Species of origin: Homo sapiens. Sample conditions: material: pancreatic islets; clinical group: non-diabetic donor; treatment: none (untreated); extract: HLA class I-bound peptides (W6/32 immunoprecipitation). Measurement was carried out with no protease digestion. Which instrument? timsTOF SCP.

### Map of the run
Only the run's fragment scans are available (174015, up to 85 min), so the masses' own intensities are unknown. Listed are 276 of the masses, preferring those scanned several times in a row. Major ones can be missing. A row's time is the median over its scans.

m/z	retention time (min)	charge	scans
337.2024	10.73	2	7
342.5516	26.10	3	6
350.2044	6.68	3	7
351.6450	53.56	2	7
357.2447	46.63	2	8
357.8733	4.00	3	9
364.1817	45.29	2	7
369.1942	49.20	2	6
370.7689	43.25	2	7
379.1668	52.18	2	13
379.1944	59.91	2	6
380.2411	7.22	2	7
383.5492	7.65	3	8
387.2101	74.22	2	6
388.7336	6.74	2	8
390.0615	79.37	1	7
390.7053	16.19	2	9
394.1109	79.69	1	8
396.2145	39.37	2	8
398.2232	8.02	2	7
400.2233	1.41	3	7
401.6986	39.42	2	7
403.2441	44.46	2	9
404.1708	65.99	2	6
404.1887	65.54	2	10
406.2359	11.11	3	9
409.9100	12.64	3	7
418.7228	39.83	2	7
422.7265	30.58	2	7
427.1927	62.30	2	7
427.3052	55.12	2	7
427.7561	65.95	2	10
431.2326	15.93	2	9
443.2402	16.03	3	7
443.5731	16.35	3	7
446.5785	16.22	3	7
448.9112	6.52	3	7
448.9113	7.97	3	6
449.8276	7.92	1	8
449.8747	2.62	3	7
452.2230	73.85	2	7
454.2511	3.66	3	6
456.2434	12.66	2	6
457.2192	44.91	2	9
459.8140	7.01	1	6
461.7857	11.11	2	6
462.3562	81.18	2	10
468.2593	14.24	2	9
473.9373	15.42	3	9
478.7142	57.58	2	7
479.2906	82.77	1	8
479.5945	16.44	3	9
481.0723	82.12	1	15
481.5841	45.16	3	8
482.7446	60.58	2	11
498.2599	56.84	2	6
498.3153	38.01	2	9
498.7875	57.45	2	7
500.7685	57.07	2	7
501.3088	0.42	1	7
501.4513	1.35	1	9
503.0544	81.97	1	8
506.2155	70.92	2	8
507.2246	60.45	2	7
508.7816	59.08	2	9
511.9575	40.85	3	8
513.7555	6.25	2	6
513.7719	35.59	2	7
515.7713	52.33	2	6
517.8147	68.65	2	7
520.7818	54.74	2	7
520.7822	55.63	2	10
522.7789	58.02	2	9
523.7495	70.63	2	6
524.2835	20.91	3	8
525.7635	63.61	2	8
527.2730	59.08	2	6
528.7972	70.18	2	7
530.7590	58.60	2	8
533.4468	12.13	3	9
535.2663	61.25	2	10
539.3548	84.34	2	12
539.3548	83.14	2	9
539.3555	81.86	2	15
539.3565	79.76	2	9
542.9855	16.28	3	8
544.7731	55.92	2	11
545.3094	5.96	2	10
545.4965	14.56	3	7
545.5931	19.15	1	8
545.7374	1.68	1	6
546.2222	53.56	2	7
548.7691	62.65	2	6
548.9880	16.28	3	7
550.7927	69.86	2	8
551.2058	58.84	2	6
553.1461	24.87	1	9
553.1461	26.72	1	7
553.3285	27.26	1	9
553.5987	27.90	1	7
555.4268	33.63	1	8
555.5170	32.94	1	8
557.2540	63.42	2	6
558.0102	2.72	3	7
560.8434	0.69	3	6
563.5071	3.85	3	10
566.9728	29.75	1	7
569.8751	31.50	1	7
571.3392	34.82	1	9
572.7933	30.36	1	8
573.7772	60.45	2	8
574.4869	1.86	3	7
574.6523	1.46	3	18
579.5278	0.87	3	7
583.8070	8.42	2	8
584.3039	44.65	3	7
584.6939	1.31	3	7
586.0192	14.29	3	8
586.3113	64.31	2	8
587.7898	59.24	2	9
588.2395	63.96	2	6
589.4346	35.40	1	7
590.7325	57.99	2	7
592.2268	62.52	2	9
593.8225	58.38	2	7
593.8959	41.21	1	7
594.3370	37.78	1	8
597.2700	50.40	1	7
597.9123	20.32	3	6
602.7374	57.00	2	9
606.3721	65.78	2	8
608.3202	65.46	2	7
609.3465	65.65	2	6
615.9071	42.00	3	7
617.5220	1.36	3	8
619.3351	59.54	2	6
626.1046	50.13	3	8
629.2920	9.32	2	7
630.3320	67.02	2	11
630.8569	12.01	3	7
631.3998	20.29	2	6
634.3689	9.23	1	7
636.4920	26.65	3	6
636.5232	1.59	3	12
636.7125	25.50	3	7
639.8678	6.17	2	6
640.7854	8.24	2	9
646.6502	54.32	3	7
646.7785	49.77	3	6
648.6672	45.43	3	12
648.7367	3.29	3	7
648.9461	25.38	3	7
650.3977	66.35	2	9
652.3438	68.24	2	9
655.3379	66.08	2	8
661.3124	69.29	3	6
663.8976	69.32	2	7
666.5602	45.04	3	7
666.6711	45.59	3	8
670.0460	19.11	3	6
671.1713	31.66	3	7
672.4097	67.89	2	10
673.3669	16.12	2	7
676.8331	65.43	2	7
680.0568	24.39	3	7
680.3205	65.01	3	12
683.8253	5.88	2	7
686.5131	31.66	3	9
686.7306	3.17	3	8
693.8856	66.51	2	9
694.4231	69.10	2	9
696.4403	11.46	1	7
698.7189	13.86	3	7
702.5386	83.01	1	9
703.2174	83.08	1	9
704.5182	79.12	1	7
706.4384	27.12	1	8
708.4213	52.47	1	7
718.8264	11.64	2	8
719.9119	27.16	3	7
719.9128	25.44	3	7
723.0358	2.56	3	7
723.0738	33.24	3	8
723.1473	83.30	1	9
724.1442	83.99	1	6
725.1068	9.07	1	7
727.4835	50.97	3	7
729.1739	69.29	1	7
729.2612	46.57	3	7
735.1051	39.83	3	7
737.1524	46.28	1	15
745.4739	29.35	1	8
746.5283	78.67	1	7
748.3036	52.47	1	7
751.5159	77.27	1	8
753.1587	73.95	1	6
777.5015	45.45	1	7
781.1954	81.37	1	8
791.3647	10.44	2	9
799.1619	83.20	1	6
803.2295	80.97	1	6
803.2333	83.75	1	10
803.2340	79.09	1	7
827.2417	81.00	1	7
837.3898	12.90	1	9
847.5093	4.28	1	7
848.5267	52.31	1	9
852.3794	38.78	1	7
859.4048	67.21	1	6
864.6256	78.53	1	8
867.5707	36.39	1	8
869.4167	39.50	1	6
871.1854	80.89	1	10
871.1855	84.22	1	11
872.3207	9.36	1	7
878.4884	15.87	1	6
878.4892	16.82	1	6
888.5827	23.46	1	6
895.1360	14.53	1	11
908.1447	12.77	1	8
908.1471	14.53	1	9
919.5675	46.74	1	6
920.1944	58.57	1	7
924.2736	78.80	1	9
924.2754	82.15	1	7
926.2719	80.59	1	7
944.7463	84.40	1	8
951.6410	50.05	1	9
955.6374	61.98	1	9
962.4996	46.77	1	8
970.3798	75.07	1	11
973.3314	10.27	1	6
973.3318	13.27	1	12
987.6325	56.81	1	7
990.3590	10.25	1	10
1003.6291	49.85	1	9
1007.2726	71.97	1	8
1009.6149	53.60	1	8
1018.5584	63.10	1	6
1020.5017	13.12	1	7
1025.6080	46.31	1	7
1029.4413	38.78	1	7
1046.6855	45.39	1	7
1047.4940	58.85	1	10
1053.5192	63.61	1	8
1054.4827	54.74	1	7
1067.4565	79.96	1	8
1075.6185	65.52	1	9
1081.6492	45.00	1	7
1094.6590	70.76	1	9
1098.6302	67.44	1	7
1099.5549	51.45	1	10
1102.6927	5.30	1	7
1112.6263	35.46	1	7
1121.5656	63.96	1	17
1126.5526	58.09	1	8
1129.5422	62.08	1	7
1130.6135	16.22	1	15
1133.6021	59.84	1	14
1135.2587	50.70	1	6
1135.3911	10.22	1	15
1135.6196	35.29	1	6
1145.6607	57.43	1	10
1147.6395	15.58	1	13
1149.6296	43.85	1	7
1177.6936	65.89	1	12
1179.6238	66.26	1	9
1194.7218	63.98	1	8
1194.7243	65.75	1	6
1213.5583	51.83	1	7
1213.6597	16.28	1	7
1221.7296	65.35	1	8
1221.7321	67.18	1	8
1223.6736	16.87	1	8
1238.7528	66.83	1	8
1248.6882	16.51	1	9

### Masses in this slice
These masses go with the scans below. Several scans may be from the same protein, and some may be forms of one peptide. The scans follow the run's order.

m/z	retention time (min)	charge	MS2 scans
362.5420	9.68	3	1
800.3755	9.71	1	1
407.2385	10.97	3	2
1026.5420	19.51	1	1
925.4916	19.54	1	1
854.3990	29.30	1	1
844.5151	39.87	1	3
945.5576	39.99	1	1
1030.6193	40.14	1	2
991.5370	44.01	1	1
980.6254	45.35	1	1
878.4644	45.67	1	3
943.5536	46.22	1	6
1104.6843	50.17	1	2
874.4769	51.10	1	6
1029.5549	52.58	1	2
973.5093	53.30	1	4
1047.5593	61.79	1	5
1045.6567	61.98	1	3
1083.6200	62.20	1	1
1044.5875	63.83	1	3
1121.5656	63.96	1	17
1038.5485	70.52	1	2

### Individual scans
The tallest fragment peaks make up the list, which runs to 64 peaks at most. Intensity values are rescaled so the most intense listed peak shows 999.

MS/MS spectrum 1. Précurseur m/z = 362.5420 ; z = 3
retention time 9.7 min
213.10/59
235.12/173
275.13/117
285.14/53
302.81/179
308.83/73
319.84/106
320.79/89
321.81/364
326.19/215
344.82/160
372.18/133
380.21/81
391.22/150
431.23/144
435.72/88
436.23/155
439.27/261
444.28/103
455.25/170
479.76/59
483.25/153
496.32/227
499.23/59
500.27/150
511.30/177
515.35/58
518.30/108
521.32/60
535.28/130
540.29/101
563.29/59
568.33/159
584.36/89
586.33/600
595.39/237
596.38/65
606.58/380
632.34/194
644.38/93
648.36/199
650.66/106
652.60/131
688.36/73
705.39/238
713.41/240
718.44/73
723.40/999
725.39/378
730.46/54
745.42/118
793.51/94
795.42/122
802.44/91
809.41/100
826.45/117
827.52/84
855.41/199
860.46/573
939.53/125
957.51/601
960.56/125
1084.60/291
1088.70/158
Best hit: KPHHFLLGH, 0.95
Peak assignments: [(213.10, "y2"), (319.84, "y8^3"), (326.19, "y3"), (372.18, "internal PHH"), (439.27, "y4"), (483.25, "b4-NH3"), (500.27, "b4"), (511.30, "internal HFLL"), (535.28, "internal HHFL"), (586.33, "y5"), (632.34, "internal PHHFL"), (723.40, "y6"), (745.42, "internal PHHFLL"), (860.46, "y7"), (957.51, "y8")]

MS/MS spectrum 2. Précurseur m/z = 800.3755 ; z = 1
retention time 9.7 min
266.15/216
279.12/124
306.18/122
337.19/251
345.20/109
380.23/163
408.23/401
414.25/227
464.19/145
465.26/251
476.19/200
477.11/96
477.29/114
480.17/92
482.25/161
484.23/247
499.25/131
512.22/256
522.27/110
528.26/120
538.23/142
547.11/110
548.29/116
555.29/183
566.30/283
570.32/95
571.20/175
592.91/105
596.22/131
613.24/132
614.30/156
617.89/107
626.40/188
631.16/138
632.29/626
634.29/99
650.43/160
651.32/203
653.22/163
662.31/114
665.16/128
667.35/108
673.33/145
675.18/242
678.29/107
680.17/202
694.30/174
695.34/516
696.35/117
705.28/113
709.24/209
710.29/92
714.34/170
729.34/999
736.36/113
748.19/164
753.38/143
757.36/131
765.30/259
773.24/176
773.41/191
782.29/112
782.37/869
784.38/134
Best hit: APPAAGTES, 0.99
Peak assignments: [(266.15, "b3"), (337.19, "b4"), (380.23, "a5"), (408.23, "b5"), (464.19, "y5"), (465.26, "b6"), (548.29, "b7-H2O"), (566.30, "b7"), (614.30, "y7-H2O"), (632.29, "y7"), (667.35, "a8"), (695.34, "b8"), (696.35, "b8+i"), (729.34, "y8"), (782.37, "p-H2O")]

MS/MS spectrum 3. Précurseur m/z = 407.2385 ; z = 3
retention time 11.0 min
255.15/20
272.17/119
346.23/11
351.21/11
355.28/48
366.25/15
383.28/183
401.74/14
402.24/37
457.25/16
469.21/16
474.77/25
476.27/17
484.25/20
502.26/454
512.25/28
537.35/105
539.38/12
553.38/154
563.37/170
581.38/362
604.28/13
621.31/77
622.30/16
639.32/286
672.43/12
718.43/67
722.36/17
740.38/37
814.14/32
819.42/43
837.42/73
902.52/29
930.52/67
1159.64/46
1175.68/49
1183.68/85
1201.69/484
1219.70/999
Best hit: RILPTHTEPR, 0.99
Peak assignments: [(255.15, "y2-NH3"), (272.17, "y2"), (351.21, "b6-NH3^2"), (355.28, "a3"), (366.25, "b3-NH3"), (383.28, "b3"), (474.77, "b8^2"), (484.25, "y4-H2O"), (502.26, "y4"), (553.38, "a5"), (563.37, "b5-H2O"), (581.38, "b5"), (621.31, "y5-H2O"), (622.30, "y5-NH3"), (639.32, "y5"), (718.43, "b6"), (722.36, "y6-H2O"), (740.38, "y6"), (819.42, "y7-H2O"), (837.42, "y7"), (930.52, "b8-H2O"), (1219.70, "p")]

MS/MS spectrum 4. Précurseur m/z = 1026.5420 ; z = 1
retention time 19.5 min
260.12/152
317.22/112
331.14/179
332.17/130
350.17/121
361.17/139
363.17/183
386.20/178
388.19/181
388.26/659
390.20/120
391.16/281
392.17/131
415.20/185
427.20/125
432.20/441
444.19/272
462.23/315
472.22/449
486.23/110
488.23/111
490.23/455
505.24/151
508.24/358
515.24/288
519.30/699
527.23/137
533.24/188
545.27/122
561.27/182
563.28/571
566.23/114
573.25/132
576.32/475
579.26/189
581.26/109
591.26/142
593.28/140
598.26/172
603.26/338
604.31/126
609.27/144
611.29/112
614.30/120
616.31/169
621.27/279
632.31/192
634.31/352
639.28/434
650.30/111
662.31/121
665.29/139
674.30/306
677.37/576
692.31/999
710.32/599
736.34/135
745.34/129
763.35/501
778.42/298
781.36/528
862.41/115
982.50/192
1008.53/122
Best hit: TFTTGMAAVK, 0.99
Peak assignments: [(317.22, "y3"), (331.14, "internal GMAA"), (350.17, "b3"), (388.26, "y4"), (391.16, "internal TTGM"), (392.17, "internal TTGM+i"), (490.23, "b5-H2O"), (508.24, "b5"), (519.30, "y5"), (576.32, "y6"), (611.29, "a6"), (621.27, "b6-H2O"), (639.28, "b6"), (677.37, "y7"), (692.31, "b7-H2O"), (710.32, "b7"), (763.35, "b8-H2O"), (778.42, "y8"), (781.36, "b8"), (1008.53, "p-H2O")]

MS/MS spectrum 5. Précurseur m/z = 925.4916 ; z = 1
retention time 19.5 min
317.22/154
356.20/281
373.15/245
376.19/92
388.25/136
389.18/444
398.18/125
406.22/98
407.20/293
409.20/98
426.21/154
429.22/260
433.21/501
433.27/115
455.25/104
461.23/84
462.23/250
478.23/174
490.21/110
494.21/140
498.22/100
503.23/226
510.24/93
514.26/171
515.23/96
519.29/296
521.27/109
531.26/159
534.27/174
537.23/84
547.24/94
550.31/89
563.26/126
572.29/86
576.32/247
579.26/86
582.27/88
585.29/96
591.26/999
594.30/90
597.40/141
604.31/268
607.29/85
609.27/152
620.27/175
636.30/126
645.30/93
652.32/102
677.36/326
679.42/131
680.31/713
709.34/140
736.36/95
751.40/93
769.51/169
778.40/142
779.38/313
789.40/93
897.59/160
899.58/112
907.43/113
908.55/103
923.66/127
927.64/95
Against scan 4, the neutral mass is about 101.05 Da lighter. Shared peaks include scan 4's y3, y4, y5, y6, y7 and y8. Moved by the same mass: that scan's b5 to 407.20 (b4 here), b7 to 609.27 (b6 here), b8 to 680.31 (b7 here).
Best hit: FTTGMAAVK, 0.99
Peak assignments: [(317.22, "y3"), (388.25, "y4"), (389.18, "b4-H2O"), (407.20, "b4"), (519.29, "y5"), (576.32, "y6"), (591.26, "b6-H2O"), (609.27, "b6"), (652.32, "a7"), (677.36, "y7"), (680.31, "b7"), (778.40, "y8"), (779.38, "b8")]

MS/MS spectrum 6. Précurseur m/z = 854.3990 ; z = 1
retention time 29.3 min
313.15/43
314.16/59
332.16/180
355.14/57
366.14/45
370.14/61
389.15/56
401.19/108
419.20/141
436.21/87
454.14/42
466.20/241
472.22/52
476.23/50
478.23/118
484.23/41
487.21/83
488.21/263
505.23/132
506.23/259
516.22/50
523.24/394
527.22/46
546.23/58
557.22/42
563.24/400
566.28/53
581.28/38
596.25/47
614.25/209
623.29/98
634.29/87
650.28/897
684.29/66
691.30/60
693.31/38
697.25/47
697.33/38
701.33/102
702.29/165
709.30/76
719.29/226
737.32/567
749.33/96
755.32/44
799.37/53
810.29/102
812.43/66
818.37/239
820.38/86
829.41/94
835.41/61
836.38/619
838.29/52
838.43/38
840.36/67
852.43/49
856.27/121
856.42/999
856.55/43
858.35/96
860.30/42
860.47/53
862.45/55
Best hit: SPFSSGSSV, 0.98
Peak assignments: [(332.16, "b3"), (401.19, "b4-H2O"), (419.20, "b4"), (436.21, "y5"), (476.23, "internal PFSSG"), (478.23, "a5"), (488.21, "b5-H2O"), (505.23, "y6-H2O"), (506.23, "b5"), (523.24, "y6"), (563.24, "b6"), (650.28, "b7"), (719.29, "b8-H2O"), (737.32, "b8"), (836.38, "p-H2O")]

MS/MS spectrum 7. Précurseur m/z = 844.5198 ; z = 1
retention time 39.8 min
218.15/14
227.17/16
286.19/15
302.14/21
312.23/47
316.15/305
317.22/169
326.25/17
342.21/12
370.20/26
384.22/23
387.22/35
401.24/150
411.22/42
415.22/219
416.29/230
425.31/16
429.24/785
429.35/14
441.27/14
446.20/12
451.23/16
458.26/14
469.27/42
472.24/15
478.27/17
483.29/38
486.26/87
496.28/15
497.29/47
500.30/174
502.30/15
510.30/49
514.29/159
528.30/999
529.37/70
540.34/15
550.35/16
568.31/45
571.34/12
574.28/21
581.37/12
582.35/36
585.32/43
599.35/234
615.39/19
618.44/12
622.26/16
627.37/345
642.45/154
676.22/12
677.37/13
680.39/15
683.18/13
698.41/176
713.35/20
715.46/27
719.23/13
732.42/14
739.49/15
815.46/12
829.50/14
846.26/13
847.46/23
Best hit: SDIIVVAK, 0.99
Peak assignments: [(218.15, "y2"), (227.17, "internal II"), (312.23, "internal IVV"), (316.15, "b3"), (317.22, "y3"), (326.25, "internal IIV"), (342.21, "internal DII"), (401.24, "a4"), (411.22, "b4-H2O"), (416.29, "y4"), (425.31, "internal IIVV"), (429.24, "b4"), (441.27, "internal DIIV"), (500.30, "a5"), (510.30, "b5-H2O"), (528.30, "b5"), (529.37, "y5"), (627.37, "b6"), (642.45, "y6"), (680.39, "b7-H2O"), (698.41, "b7")]

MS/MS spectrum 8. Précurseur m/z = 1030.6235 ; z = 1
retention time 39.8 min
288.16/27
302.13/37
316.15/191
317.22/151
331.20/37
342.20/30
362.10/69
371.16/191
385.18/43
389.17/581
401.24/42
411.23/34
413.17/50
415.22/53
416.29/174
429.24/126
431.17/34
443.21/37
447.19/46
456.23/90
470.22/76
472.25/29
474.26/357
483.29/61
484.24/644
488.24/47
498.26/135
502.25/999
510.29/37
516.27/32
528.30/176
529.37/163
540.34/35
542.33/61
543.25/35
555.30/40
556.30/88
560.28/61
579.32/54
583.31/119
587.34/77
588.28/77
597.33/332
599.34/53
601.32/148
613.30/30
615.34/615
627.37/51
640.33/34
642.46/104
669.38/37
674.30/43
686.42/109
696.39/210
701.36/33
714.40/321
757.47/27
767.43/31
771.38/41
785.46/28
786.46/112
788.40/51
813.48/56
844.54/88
Against scan 7, this peptide measures about 186.10 Da heavier. Recurring here: that scan's y3, y4, y5 and y6. Shifted by that mass: that scan's b3 to 502.25 (b5 here), b4 to 615.34 (b6 here), b5 to 714.40 (b7 here), b6 to 813.48 (b8 here).
Best hit: SVSDIIVVAK, 0.99
Peak assignments: [(302.13, "internal VSD"), (316.15, "internal SDI"), (317.22, "y3"), (342.20, "internal DII"), (389.17, "b4"), (415.22, "internal VSDI"), (416.29, "y4"), (429.24, "internal SDII"), (474.26, "a5"), (484.24, "b5-H2O"), (502.25, "b5"), (529.37, "y5"), (587.34, "a6"), (597.33, "b6-H2O"), (615.34, "b6"), (642.46, "y6"), (686.42, "a7"), (696.39, "b7-H2O"), (714.40, "b7"), (757.47, "y7"), (813.48, "b8")]
Probable second peptide in the scan: ILMDDLSPK (1+), giving y3 331.20, b5 588.28, b6 701.36, b7 788.40

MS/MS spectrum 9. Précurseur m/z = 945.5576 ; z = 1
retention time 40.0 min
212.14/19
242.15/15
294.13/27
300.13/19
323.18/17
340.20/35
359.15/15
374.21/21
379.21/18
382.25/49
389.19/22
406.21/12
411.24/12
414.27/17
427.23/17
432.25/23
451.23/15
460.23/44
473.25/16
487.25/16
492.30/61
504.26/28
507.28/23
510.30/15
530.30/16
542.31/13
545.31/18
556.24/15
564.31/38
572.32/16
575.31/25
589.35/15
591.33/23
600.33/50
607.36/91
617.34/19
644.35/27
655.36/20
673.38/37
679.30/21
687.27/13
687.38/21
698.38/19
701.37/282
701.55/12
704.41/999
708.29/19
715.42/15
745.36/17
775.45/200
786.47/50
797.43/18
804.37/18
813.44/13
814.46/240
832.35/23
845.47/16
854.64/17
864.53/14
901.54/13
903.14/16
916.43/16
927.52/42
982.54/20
Best hit: GLAPPQHLI, 0.99
Peak assignments: [(242.15, "b3"), (379.21, "internal QHL"), (382.25, "y3"), (460.23, "internal PPQH"), (492.30, "y4-H2O"), (510.30, "y4"), (564.31, "b6"), (607.36, "y5"), (673.38, "a7"), (687.38, "y6-NH3"), (701.37, "b7"), (704.41, "y6"), (775.45, "y7"), (786.47, "a8"), (797.43, "b8-NH3"), (814.46, "b8")]

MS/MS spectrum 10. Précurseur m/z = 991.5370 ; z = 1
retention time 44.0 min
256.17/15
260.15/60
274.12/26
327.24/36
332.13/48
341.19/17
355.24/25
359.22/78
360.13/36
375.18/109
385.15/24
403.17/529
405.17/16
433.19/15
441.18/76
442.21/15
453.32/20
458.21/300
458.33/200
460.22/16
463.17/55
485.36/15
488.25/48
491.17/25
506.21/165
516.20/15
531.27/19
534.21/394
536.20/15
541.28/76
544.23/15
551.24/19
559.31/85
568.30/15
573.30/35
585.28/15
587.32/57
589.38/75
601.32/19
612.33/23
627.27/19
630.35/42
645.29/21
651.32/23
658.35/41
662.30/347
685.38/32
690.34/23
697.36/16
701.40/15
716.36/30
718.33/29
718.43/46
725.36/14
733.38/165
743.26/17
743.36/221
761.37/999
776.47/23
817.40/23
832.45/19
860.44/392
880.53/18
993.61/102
Best hit: AMAEMKVVL, 0.99
Peak assignments: [(260.15, "internal MK"), (274.12, "b3"), (327.24, "internal KVV"), (332.13, "internal MAE"), (359.22, "internal MKV"), (375.18, "a4"), (385.15, "b4-H2O"), (403.17, "b4"), (458.33, "y4"), (460.22, "internal AEMK"), (463.17, "internal MAEM"), (488.25, "internal EMKV"), (506.21, "a5"), (516.20, "b5-H2O"), (534.21, "b5"), (589.38, "y5"), (662.30, "b6"), (701.40, "y6-NH3"), (718.43, "y6"), (733.38, "a7"), (743.36, "b7-H2O"), (761.37, "b7"), (832.45, "a8"), (860.44, "b8")]

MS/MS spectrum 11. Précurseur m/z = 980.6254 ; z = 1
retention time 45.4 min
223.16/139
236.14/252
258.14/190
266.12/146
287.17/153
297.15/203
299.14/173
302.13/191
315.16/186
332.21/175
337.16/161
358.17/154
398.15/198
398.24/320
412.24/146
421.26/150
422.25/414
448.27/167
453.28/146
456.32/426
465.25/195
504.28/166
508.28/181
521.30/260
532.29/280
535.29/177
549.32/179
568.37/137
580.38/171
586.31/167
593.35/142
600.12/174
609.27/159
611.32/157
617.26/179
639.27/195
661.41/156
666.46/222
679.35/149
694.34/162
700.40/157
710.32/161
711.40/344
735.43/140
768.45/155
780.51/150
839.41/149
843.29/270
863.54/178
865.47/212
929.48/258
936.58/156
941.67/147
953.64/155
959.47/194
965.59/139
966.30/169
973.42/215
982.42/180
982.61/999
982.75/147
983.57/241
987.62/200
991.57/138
Best hit: ISNPIPIKV, 0.90
Peak assignments: [(287.17, "a3"), (315.16, "b3"), (456.32, "y4"), (508.28, "b5-NH3"), (666.46, "y6"), (735.43, "b7"), (780.51, "y7"), (863.54, "b8")]

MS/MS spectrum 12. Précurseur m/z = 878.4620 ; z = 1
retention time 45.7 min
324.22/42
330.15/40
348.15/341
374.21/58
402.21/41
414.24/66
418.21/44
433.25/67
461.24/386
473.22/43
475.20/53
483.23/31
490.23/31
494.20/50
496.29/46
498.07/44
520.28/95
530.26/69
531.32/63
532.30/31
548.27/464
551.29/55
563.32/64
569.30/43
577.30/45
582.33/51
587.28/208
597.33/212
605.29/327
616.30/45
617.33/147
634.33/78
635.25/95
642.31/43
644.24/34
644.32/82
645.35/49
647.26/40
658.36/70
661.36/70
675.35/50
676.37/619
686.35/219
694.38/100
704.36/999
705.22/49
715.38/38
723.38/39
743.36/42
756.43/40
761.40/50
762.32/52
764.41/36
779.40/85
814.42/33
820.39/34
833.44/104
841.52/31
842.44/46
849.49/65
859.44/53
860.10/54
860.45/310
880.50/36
Best hit: SPYLSGVGV, 0.99
Peak assignments: [(348.15, "b3"), (374.21, "internal PYL"), (433.25, "a4"), (461.24, "b4"), (520.28, "a5"), (530.26, "b5-H2O"), (531.32, "y6"), (548.27, "b5"), (577.30, "a6"), (587.28, "b6-H2O"), (605.29, "b6"), (617.33, "internal PYLSGV"), (676.37, "y7-H2O"), (686.35, "b7-H2O"), (694.38, "y7"), (704.36, "b7"), (743.36, "b8-H2O"), (860.45, "p-H2O")]

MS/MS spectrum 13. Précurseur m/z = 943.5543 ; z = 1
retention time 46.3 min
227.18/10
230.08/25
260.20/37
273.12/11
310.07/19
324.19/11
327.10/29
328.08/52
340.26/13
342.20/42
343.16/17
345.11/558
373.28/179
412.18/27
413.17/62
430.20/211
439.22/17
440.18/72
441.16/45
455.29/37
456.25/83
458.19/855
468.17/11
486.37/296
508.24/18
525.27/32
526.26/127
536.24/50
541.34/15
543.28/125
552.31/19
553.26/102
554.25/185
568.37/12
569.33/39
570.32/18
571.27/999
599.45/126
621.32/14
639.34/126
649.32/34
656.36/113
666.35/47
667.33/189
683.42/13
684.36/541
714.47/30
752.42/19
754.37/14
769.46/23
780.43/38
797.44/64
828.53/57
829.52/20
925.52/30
Best hit: DNDILLIK, 0.99
Peak assignments: [(227.18, "internal IL"), (230.08, "b2"), (260.20, "y2"), (340.26, "internal ILL"), (342.20, "internal DIL"), (343.16, "internal NDI"), (345.11, "b3"), (373.28, "y3"), (430.20, "a4"), (440.18, "b4-H2O"), (441.16, "b4-NH3"), (455.29, "internal DILL"), (456.25, "internal NDIL"), (458.19, "b4"), (486.37, "y4"), (543.28, "a5"), (553.26, "b5-H2O"), (554.25, "b5-NH3"), (571.27, "b5"), (599.45, "y5"), (656.36, "a6"), (666.35, "b6-H2O"), (667.33, "b6-NH3"), (684.36, "b6"), (714.47, "y6"), (769.46, "a7"), (780.43, "b7-NH3"), (797.44, "b7"), (828.53, "y7"), (829.52, "y7+i")]

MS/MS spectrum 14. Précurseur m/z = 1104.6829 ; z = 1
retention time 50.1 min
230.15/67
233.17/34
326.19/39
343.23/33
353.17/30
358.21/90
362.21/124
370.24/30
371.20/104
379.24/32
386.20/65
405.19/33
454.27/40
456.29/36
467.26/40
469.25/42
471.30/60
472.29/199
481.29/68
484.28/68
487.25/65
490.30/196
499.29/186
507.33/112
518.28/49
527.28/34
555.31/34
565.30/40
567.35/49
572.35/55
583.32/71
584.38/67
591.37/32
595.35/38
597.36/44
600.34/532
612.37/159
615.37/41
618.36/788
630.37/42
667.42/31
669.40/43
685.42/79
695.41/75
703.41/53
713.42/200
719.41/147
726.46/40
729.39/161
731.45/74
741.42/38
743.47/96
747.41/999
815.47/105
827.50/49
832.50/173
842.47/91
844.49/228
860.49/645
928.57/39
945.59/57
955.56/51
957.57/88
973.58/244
Best hit: FLTKQEILL, 0.99
Peak assignments: [(230.15, "internal TK"), (233.17, "a2"), (358.21, "internal TKQ"), (362.21, "b3"), (371.20, "internal QEI"), (386.20, "internal KQE"), (471.30, "internal LTKQ"), (472.29, "b4-H2O"), (484.28, "internal QEIL"), (487.25, "internal TKQE"), (490.30, "b4"), (499.29, "internal KQEI"), (597.36, "y5-H2O"), (600.34, "b5-H2O"), (615.37, "y5"), (618.36, "b5"), (719.41, "a6"), (726.46, "y6-NH3"), (729.39, "b6-H2O"), (743.47, "y6"), (747.41, "b6"), (827.50, "y7-NH3"), (832.50, "a7"), (842.47, "b7-H2O"), (860.49, "b7"), (945.59, "a8"), (955.56, "b8-H2O"), (973.58, "b8")]

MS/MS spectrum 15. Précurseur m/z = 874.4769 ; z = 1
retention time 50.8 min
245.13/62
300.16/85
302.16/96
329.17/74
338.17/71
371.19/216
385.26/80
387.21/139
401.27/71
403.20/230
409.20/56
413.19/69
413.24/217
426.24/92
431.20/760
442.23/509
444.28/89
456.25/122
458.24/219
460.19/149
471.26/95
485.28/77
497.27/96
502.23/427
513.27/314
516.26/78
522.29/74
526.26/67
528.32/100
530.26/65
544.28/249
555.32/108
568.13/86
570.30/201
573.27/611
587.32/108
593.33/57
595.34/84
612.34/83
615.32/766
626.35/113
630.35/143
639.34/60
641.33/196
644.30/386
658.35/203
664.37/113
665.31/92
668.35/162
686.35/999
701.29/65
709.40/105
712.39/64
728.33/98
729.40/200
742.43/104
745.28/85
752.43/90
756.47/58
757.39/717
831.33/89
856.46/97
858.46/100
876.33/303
Best hit: MIGEIAAAV, 0.99
Peak assignments: [(245.13, "b2"), (300.16, "internal IGE"), (302.16, "b3"), (371.19, "internal GEIA"), (403.20, "a4"), (413.19, "b4-H2O"), (413.24, "internal IGEI"), (431.20, "b4"), (444.28, "y5"), (544.28, "b5"), (555.32, "y6-H2O"), (587.32, "a6"), (612.34, "y7-H2O"), (615.32, "b6"), (630.35, "y7"), (658.35, "a7"), (668.35, "b7-H2O"), (686.35, "b7"), (729.40, "a8"), (757.39, "b8"), (856.46, "p-H2O")]

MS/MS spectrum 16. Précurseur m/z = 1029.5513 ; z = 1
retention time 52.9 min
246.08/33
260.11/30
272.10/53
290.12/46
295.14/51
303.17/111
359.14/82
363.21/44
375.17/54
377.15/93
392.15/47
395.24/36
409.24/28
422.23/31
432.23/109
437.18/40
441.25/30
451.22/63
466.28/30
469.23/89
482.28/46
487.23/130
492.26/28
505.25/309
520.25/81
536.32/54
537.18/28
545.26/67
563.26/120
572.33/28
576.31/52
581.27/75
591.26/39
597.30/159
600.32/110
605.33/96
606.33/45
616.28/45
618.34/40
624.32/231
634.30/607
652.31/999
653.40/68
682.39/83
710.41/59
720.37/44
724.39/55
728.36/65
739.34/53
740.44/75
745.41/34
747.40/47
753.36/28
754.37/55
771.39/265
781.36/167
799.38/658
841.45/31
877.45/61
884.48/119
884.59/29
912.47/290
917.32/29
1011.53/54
Best hit: AMSSKFFLV, 0.99
Peak assignments: [(290.12, "b3"), (295.14, "internal FF"), (303.17, "internal SSK"), (359.14, "b4-H2O"), (363.21, "internal SKF"), (377.15, "b4"), (487.23, "b5-H2O"), (505.25, "b5"), (536.32, "internal KFFL"), (624.32, "a6"), (634.30, "b6-H2O"), (652.31, "b6"), (653.40, "y5"), (740.44, "y6"), (771.39, "a7"), (781.36, "b7-H2O"), (799.38, "b7"), (884.48, "a8"), (912.47, "b8"), (1011.53, "p-H2O")]

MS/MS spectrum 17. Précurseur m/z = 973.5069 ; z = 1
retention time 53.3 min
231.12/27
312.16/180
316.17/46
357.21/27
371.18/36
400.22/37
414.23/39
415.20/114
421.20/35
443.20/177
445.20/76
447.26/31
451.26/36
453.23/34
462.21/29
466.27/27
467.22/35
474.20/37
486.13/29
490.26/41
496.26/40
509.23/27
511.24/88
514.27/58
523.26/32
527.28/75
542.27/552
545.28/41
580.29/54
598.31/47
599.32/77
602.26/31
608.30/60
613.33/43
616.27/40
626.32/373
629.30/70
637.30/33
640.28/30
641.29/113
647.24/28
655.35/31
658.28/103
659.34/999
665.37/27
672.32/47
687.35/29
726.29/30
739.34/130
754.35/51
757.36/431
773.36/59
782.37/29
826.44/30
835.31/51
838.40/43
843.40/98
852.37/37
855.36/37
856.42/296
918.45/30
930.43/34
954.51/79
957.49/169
Best hit: SQVPDVMVV, 0.99
Peak assignments: [(231.12, "internal VM"), (312.16, "internal VPD"), (443.20, "internal PDVM"), (447.26, "y4"), (509.23, "b5-H2O"), (542.27, "internal PDVMV"), (608.30, "b6-H2O"), (626.32, "b6"), (659.34, "y6"), (739.34, "b7-H2O"), (757.36, "b7"), (838.40, "b8-H2O"), (856.42, "b8")]

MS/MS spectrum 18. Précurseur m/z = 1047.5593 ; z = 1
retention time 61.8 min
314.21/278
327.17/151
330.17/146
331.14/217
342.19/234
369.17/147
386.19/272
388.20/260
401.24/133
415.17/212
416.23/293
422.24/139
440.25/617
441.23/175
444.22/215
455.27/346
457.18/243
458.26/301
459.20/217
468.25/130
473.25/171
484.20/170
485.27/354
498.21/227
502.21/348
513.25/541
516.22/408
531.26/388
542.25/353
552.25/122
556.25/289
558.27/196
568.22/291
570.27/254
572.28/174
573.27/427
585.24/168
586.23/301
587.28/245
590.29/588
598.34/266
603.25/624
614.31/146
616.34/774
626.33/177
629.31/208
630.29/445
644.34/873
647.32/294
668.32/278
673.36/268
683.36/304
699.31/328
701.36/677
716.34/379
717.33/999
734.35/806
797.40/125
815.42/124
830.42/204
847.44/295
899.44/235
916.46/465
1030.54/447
Best hit: SLISGWGNTL, 0.99
Peak assignments: [(314.21, "b3"), (331.14, "internal SGW"), (401.24, "b4"), (415.17, "internal GWGN"), (440.25, "b5-H2O"), (444.22, "internal ISGW"), (458.26, "b5"), (459.20, "internal WGNT"), (572.28, "y5-H2O"), (573.27, "y5-NH3"), (590.29, "y5"), (616.34, "a6"), (626.33, "b6-H2O"), (629.31, "y6-H2O"), (630.29, "y6-NH3"), (644.34, "b6"), (647.32, "y6"), (673.36, "a7"), (683.36, "b7-H2O"), (701.36, "b7"), (716.34, "y7-H2O"), (717.33, "y7-NH3"), (734.35, "y7"), (797.40, "b8-H2O"), (815.42, "b8"), (847.44, "y8"), (899.44, "b9-NH3"), (916.46, "b9"), (1030.54, "p-NH3")]

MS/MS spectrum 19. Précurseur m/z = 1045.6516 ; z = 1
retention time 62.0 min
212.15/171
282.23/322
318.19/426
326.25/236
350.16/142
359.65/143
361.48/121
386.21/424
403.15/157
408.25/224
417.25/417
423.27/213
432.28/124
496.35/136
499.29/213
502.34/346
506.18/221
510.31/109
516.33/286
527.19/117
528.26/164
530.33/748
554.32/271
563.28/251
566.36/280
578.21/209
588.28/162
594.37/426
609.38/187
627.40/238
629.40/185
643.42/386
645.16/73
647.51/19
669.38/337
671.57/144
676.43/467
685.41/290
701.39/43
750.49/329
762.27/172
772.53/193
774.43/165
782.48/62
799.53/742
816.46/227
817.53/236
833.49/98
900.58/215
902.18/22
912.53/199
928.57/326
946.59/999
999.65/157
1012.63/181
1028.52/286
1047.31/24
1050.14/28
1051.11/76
Best hit: VLFGLLREV, 0.99
Peak assignments: [(318.19, "internal LFG"), (417.25, "b4"), (499.29, "y4-NH3"), (502.34, "a5"), (516.33, "y4"), (530.33, "b5"), (629.40, "y5"), (643.42, "b6"), (669.38, "y6-NH3"), (782.48, "b7-NH3"), (799.53, "b7"), (816.46, "y7-NH3"), (833.49, "y7"), (900.58, "a8"), (928.57, "b8"), (946.59, "y8")]

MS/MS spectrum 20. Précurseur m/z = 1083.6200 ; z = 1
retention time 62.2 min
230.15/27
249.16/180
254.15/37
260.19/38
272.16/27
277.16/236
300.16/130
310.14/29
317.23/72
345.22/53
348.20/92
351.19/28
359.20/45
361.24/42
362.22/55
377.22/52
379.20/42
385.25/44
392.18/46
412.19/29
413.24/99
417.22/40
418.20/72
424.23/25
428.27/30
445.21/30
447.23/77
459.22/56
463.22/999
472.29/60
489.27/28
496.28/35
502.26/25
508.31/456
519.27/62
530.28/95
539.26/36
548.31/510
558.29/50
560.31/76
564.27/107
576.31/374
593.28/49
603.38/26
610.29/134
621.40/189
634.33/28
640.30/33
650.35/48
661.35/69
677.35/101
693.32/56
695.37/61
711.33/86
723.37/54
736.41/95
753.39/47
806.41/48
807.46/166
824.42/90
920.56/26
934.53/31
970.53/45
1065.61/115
Best hit: YLADIFTKL, 0.99
Peak assignments: [(230.15, "internal TK"), (249.16, "a2"), (260.19, "y2"), (277.16, "b2"), (300.16, "internal LAD"), (348.20, "b3"), (359.20, "internal FTK-H2O"), (361.24, "y3"), (377.22, "internal FTK"), (413.24, "internal LADI"), (445.21, "b4-H2O"), (447.23, "internal ADIF"), (463.22, "b4"), (508.31, "y4"), (548.31, "a5"), (558.29, "b5-H2O"), (576.31, "b5"), (603.38, "y5-H2O"), (621.40, "y5"), (695.37, "a6"), (723.37, "b6"), (736.41, "y6"), (806.41, "b7-H2O"), (807.46, "y7"), (824.42, "b7"), (920.56, "y8"), (1065.61, "p-H2O")]

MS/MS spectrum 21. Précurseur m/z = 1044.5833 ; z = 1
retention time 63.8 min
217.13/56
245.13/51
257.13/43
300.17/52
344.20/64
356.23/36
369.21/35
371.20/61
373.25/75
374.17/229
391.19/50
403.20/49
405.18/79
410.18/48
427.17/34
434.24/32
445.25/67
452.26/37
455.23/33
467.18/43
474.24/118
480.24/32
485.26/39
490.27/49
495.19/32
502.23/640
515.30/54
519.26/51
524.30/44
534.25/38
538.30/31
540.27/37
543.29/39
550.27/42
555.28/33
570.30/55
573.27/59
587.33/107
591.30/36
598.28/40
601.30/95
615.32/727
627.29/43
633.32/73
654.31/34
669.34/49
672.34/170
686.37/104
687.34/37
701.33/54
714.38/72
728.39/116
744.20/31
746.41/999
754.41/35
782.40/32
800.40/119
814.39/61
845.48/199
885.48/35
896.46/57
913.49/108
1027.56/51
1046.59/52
Best hit: AQVPFEQIL, 0.99
Peak assignments: [(344.20, "internal VPF"), (371.20, "internal EQI"), (373.25, "y3"), (374.17, "internal PFE"), (405.18, "internal FEQ"), (485.26, "y4-NH3"), (502.23, "internal PFEQ"), (515.30, "a5"), (543.29, "b5"), (615.32, "internal PFEQI"), (654.31, "b6-H2O"), (672.34, "b6"), (728.39, "y6-H2O"), (746.41, "y6"), (782.40, "b7-H2O"), (800.40, "b7"), (845.48, "y7"), (885.48, "a8"), (896.46, "b8-NH3"), (913.49, "b8"), (1027.56, "p-NH3")]

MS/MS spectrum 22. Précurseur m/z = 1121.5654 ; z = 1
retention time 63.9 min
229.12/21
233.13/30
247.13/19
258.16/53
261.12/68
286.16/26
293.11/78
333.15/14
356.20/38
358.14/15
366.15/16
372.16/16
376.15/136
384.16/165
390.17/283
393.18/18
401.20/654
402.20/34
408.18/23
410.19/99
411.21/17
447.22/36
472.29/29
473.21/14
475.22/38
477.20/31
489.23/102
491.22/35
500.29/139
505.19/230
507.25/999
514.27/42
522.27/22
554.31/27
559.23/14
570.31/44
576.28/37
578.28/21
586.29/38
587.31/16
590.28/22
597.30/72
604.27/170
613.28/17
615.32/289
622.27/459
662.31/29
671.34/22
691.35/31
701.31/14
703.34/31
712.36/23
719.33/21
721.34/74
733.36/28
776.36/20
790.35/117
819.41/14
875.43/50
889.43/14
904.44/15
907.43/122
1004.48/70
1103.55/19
Best hit: TLWVDPYEV, 0.99
Peak assignments: [(229.12, "y2-H2O"), (233.13, "internal PY-CO"), (247.13, "y2"), (258.16, "internal WV-CO"), (261.12, "internal PY"), (286.16, "internal WV"), (293.11, "internal YE"), (372.16, "internal PYE-H2O"), (376.15, "internal DPY"), (390.17, "internal PYE"), (410.19, "y3"), (472.29, "a4"), (475.22, "internal VDPY"), (489.23, "y4-H2O"), (500.29, "b4"), (505.19, "internal DPYE"), (507.25, "y4"), (514.27, "internal LWVD"), (587.31, "a5"), (597.30, "b5-H2O"), (604.27, "y5-H2O"), (615.32, "b5"), (622.27, "y5"), (703.34, "y6-H2O"), (712.36, "b6"), (721.34, "y6"), (875.43, "b7"), (907.43, "y7"), (1004.48, "b8"), (1103.55, "p-H2O")]

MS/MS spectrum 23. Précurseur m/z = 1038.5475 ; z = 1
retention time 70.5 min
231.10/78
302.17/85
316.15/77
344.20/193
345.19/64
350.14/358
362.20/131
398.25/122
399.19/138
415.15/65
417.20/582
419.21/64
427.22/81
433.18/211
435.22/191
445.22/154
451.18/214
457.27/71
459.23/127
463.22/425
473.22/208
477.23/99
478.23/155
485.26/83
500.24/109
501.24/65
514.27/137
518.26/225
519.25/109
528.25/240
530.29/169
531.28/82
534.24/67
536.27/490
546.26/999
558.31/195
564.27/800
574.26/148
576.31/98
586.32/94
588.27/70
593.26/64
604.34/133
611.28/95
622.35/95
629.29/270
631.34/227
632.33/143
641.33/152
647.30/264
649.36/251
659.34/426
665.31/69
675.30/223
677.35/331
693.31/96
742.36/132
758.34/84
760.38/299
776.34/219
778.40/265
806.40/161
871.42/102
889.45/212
Best hit: TLSDFLTEI, 0.99
Peak assignments: [(302.17, "b3"), (316.15, "internal LSD"), (350.14, "internal SDF"), (362.20, "y3"), (399.19, "b4-H2O"), (417.20, "b4"), (457.27, "y4-H2O"), (463.22, "internal LSDF"), (477.23, "internal DFLT"), (536.27, "a5"), (546.26, "b5-H2O"), (564.27, "b5"), (604.34, "y5-H2O"), (622.35, "y5"), (649.36, "a6"), (659.34, "b6-H2O"), (677.35, "b6"), (760.38, "b7-H2O"), (778.40, "b7"), (806.40, "y7-H2O"), (889.45, "b8-H2O")]

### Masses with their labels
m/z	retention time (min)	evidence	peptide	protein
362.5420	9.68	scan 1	KPHHFLLGH	MYO18A
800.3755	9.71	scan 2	APPAAGTES	PRSS2
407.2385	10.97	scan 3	RILPTHTEPR	CYP4F11
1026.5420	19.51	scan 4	TFTTGMAAVK	MYO18A
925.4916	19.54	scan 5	FTTGMAAVK	MYO18A
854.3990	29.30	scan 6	SPFSSGSSV	NAV2
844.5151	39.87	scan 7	SDIIVVAK	TMEM98
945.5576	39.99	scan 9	GLAPPQHLI	TP53
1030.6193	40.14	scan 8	SVSDIIVVAK	TMEM98
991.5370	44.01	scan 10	AMAEMKVVL	CYP4F11 (or a close relative)
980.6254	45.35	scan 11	ISNPIPIKV	MYO18A
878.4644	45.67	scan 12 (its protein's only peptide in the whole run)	SPYLSGVGV	SLC6A20 (rests on one peptide)
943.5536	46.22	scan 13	DNDILLIK	PRSS2
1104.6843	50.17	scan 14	FLTKQEILL	CIB1
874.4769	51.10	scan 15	MIGEIAAAV	BTG1
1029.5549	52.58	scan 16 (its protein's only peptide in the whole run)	AMSSKFFLV	WNT5A (rests on one peptide)
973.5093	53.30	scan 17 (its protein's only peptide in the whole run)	SQVPDVMVV	LDB1 (or a close relative) (rests on one peptide)
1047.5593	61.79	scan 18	SLISGWGNTL	PRSS2
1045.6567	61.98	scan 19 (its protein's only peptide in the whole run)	VLFGLLREV	DHX38 (rests on one peptide)
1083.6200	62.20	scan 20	YLADIFTKL	ZBED5
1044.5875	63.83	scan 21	AQVPFEQIL	CIB1
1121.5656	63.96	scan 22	TLWVDPYEV	BTG1 (or a close relative)
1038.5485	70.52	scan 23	TLSDFLTEI	ZBED5

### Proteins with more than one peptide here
- Scans 1, 4, 5 and 11: 4 peptides of Unconventional myosin-XVIIIa (MYO18A, Q92614). These scans cover residues 62-70, 923-931 and 1008-1017 of its 2054 residues.
- Scans 2, 13 and 18: 3 peptides of Trypsin-2 (PRSS2, P07478). These scans cover residues 105-112 and 131-148 of its 247 residues.
- Scans 3 and 10: 2 peptides of Cytochrome P450 4F11 (CYP4F11, Q9HBI6). These scans cover residues 474-482 and 490-499 of its 524 residues. 1 of the peptides could also come from a close relative.
- Scans 7 and 8: 2 peptides of Transmembrane protein 98 (TMEM98, Q9Y2Y6). These scans cover residues 124-133 of its 226 residues.
- Scans 14 and 21: 2 peptides of Calcium and integrin-binding protein 1 (CIB1, Q99828). These scans cover residues 21-29 and 51-59 of its 191 residues.
- Scans 15 and 22: 2 peptides of Protein BTG1 (BTG1, P62324). These scans cover residues 11-19 and 103-111 of its 171 residues. 1 of the peptides could also come from a close relative.
- Scans 20 and 23: 2 peptides of Zinc finger BED domain-containing protein 5 (ZBED5, Q49AG3). These scans cover residues 476-484 and 529-537 of its 693 residues.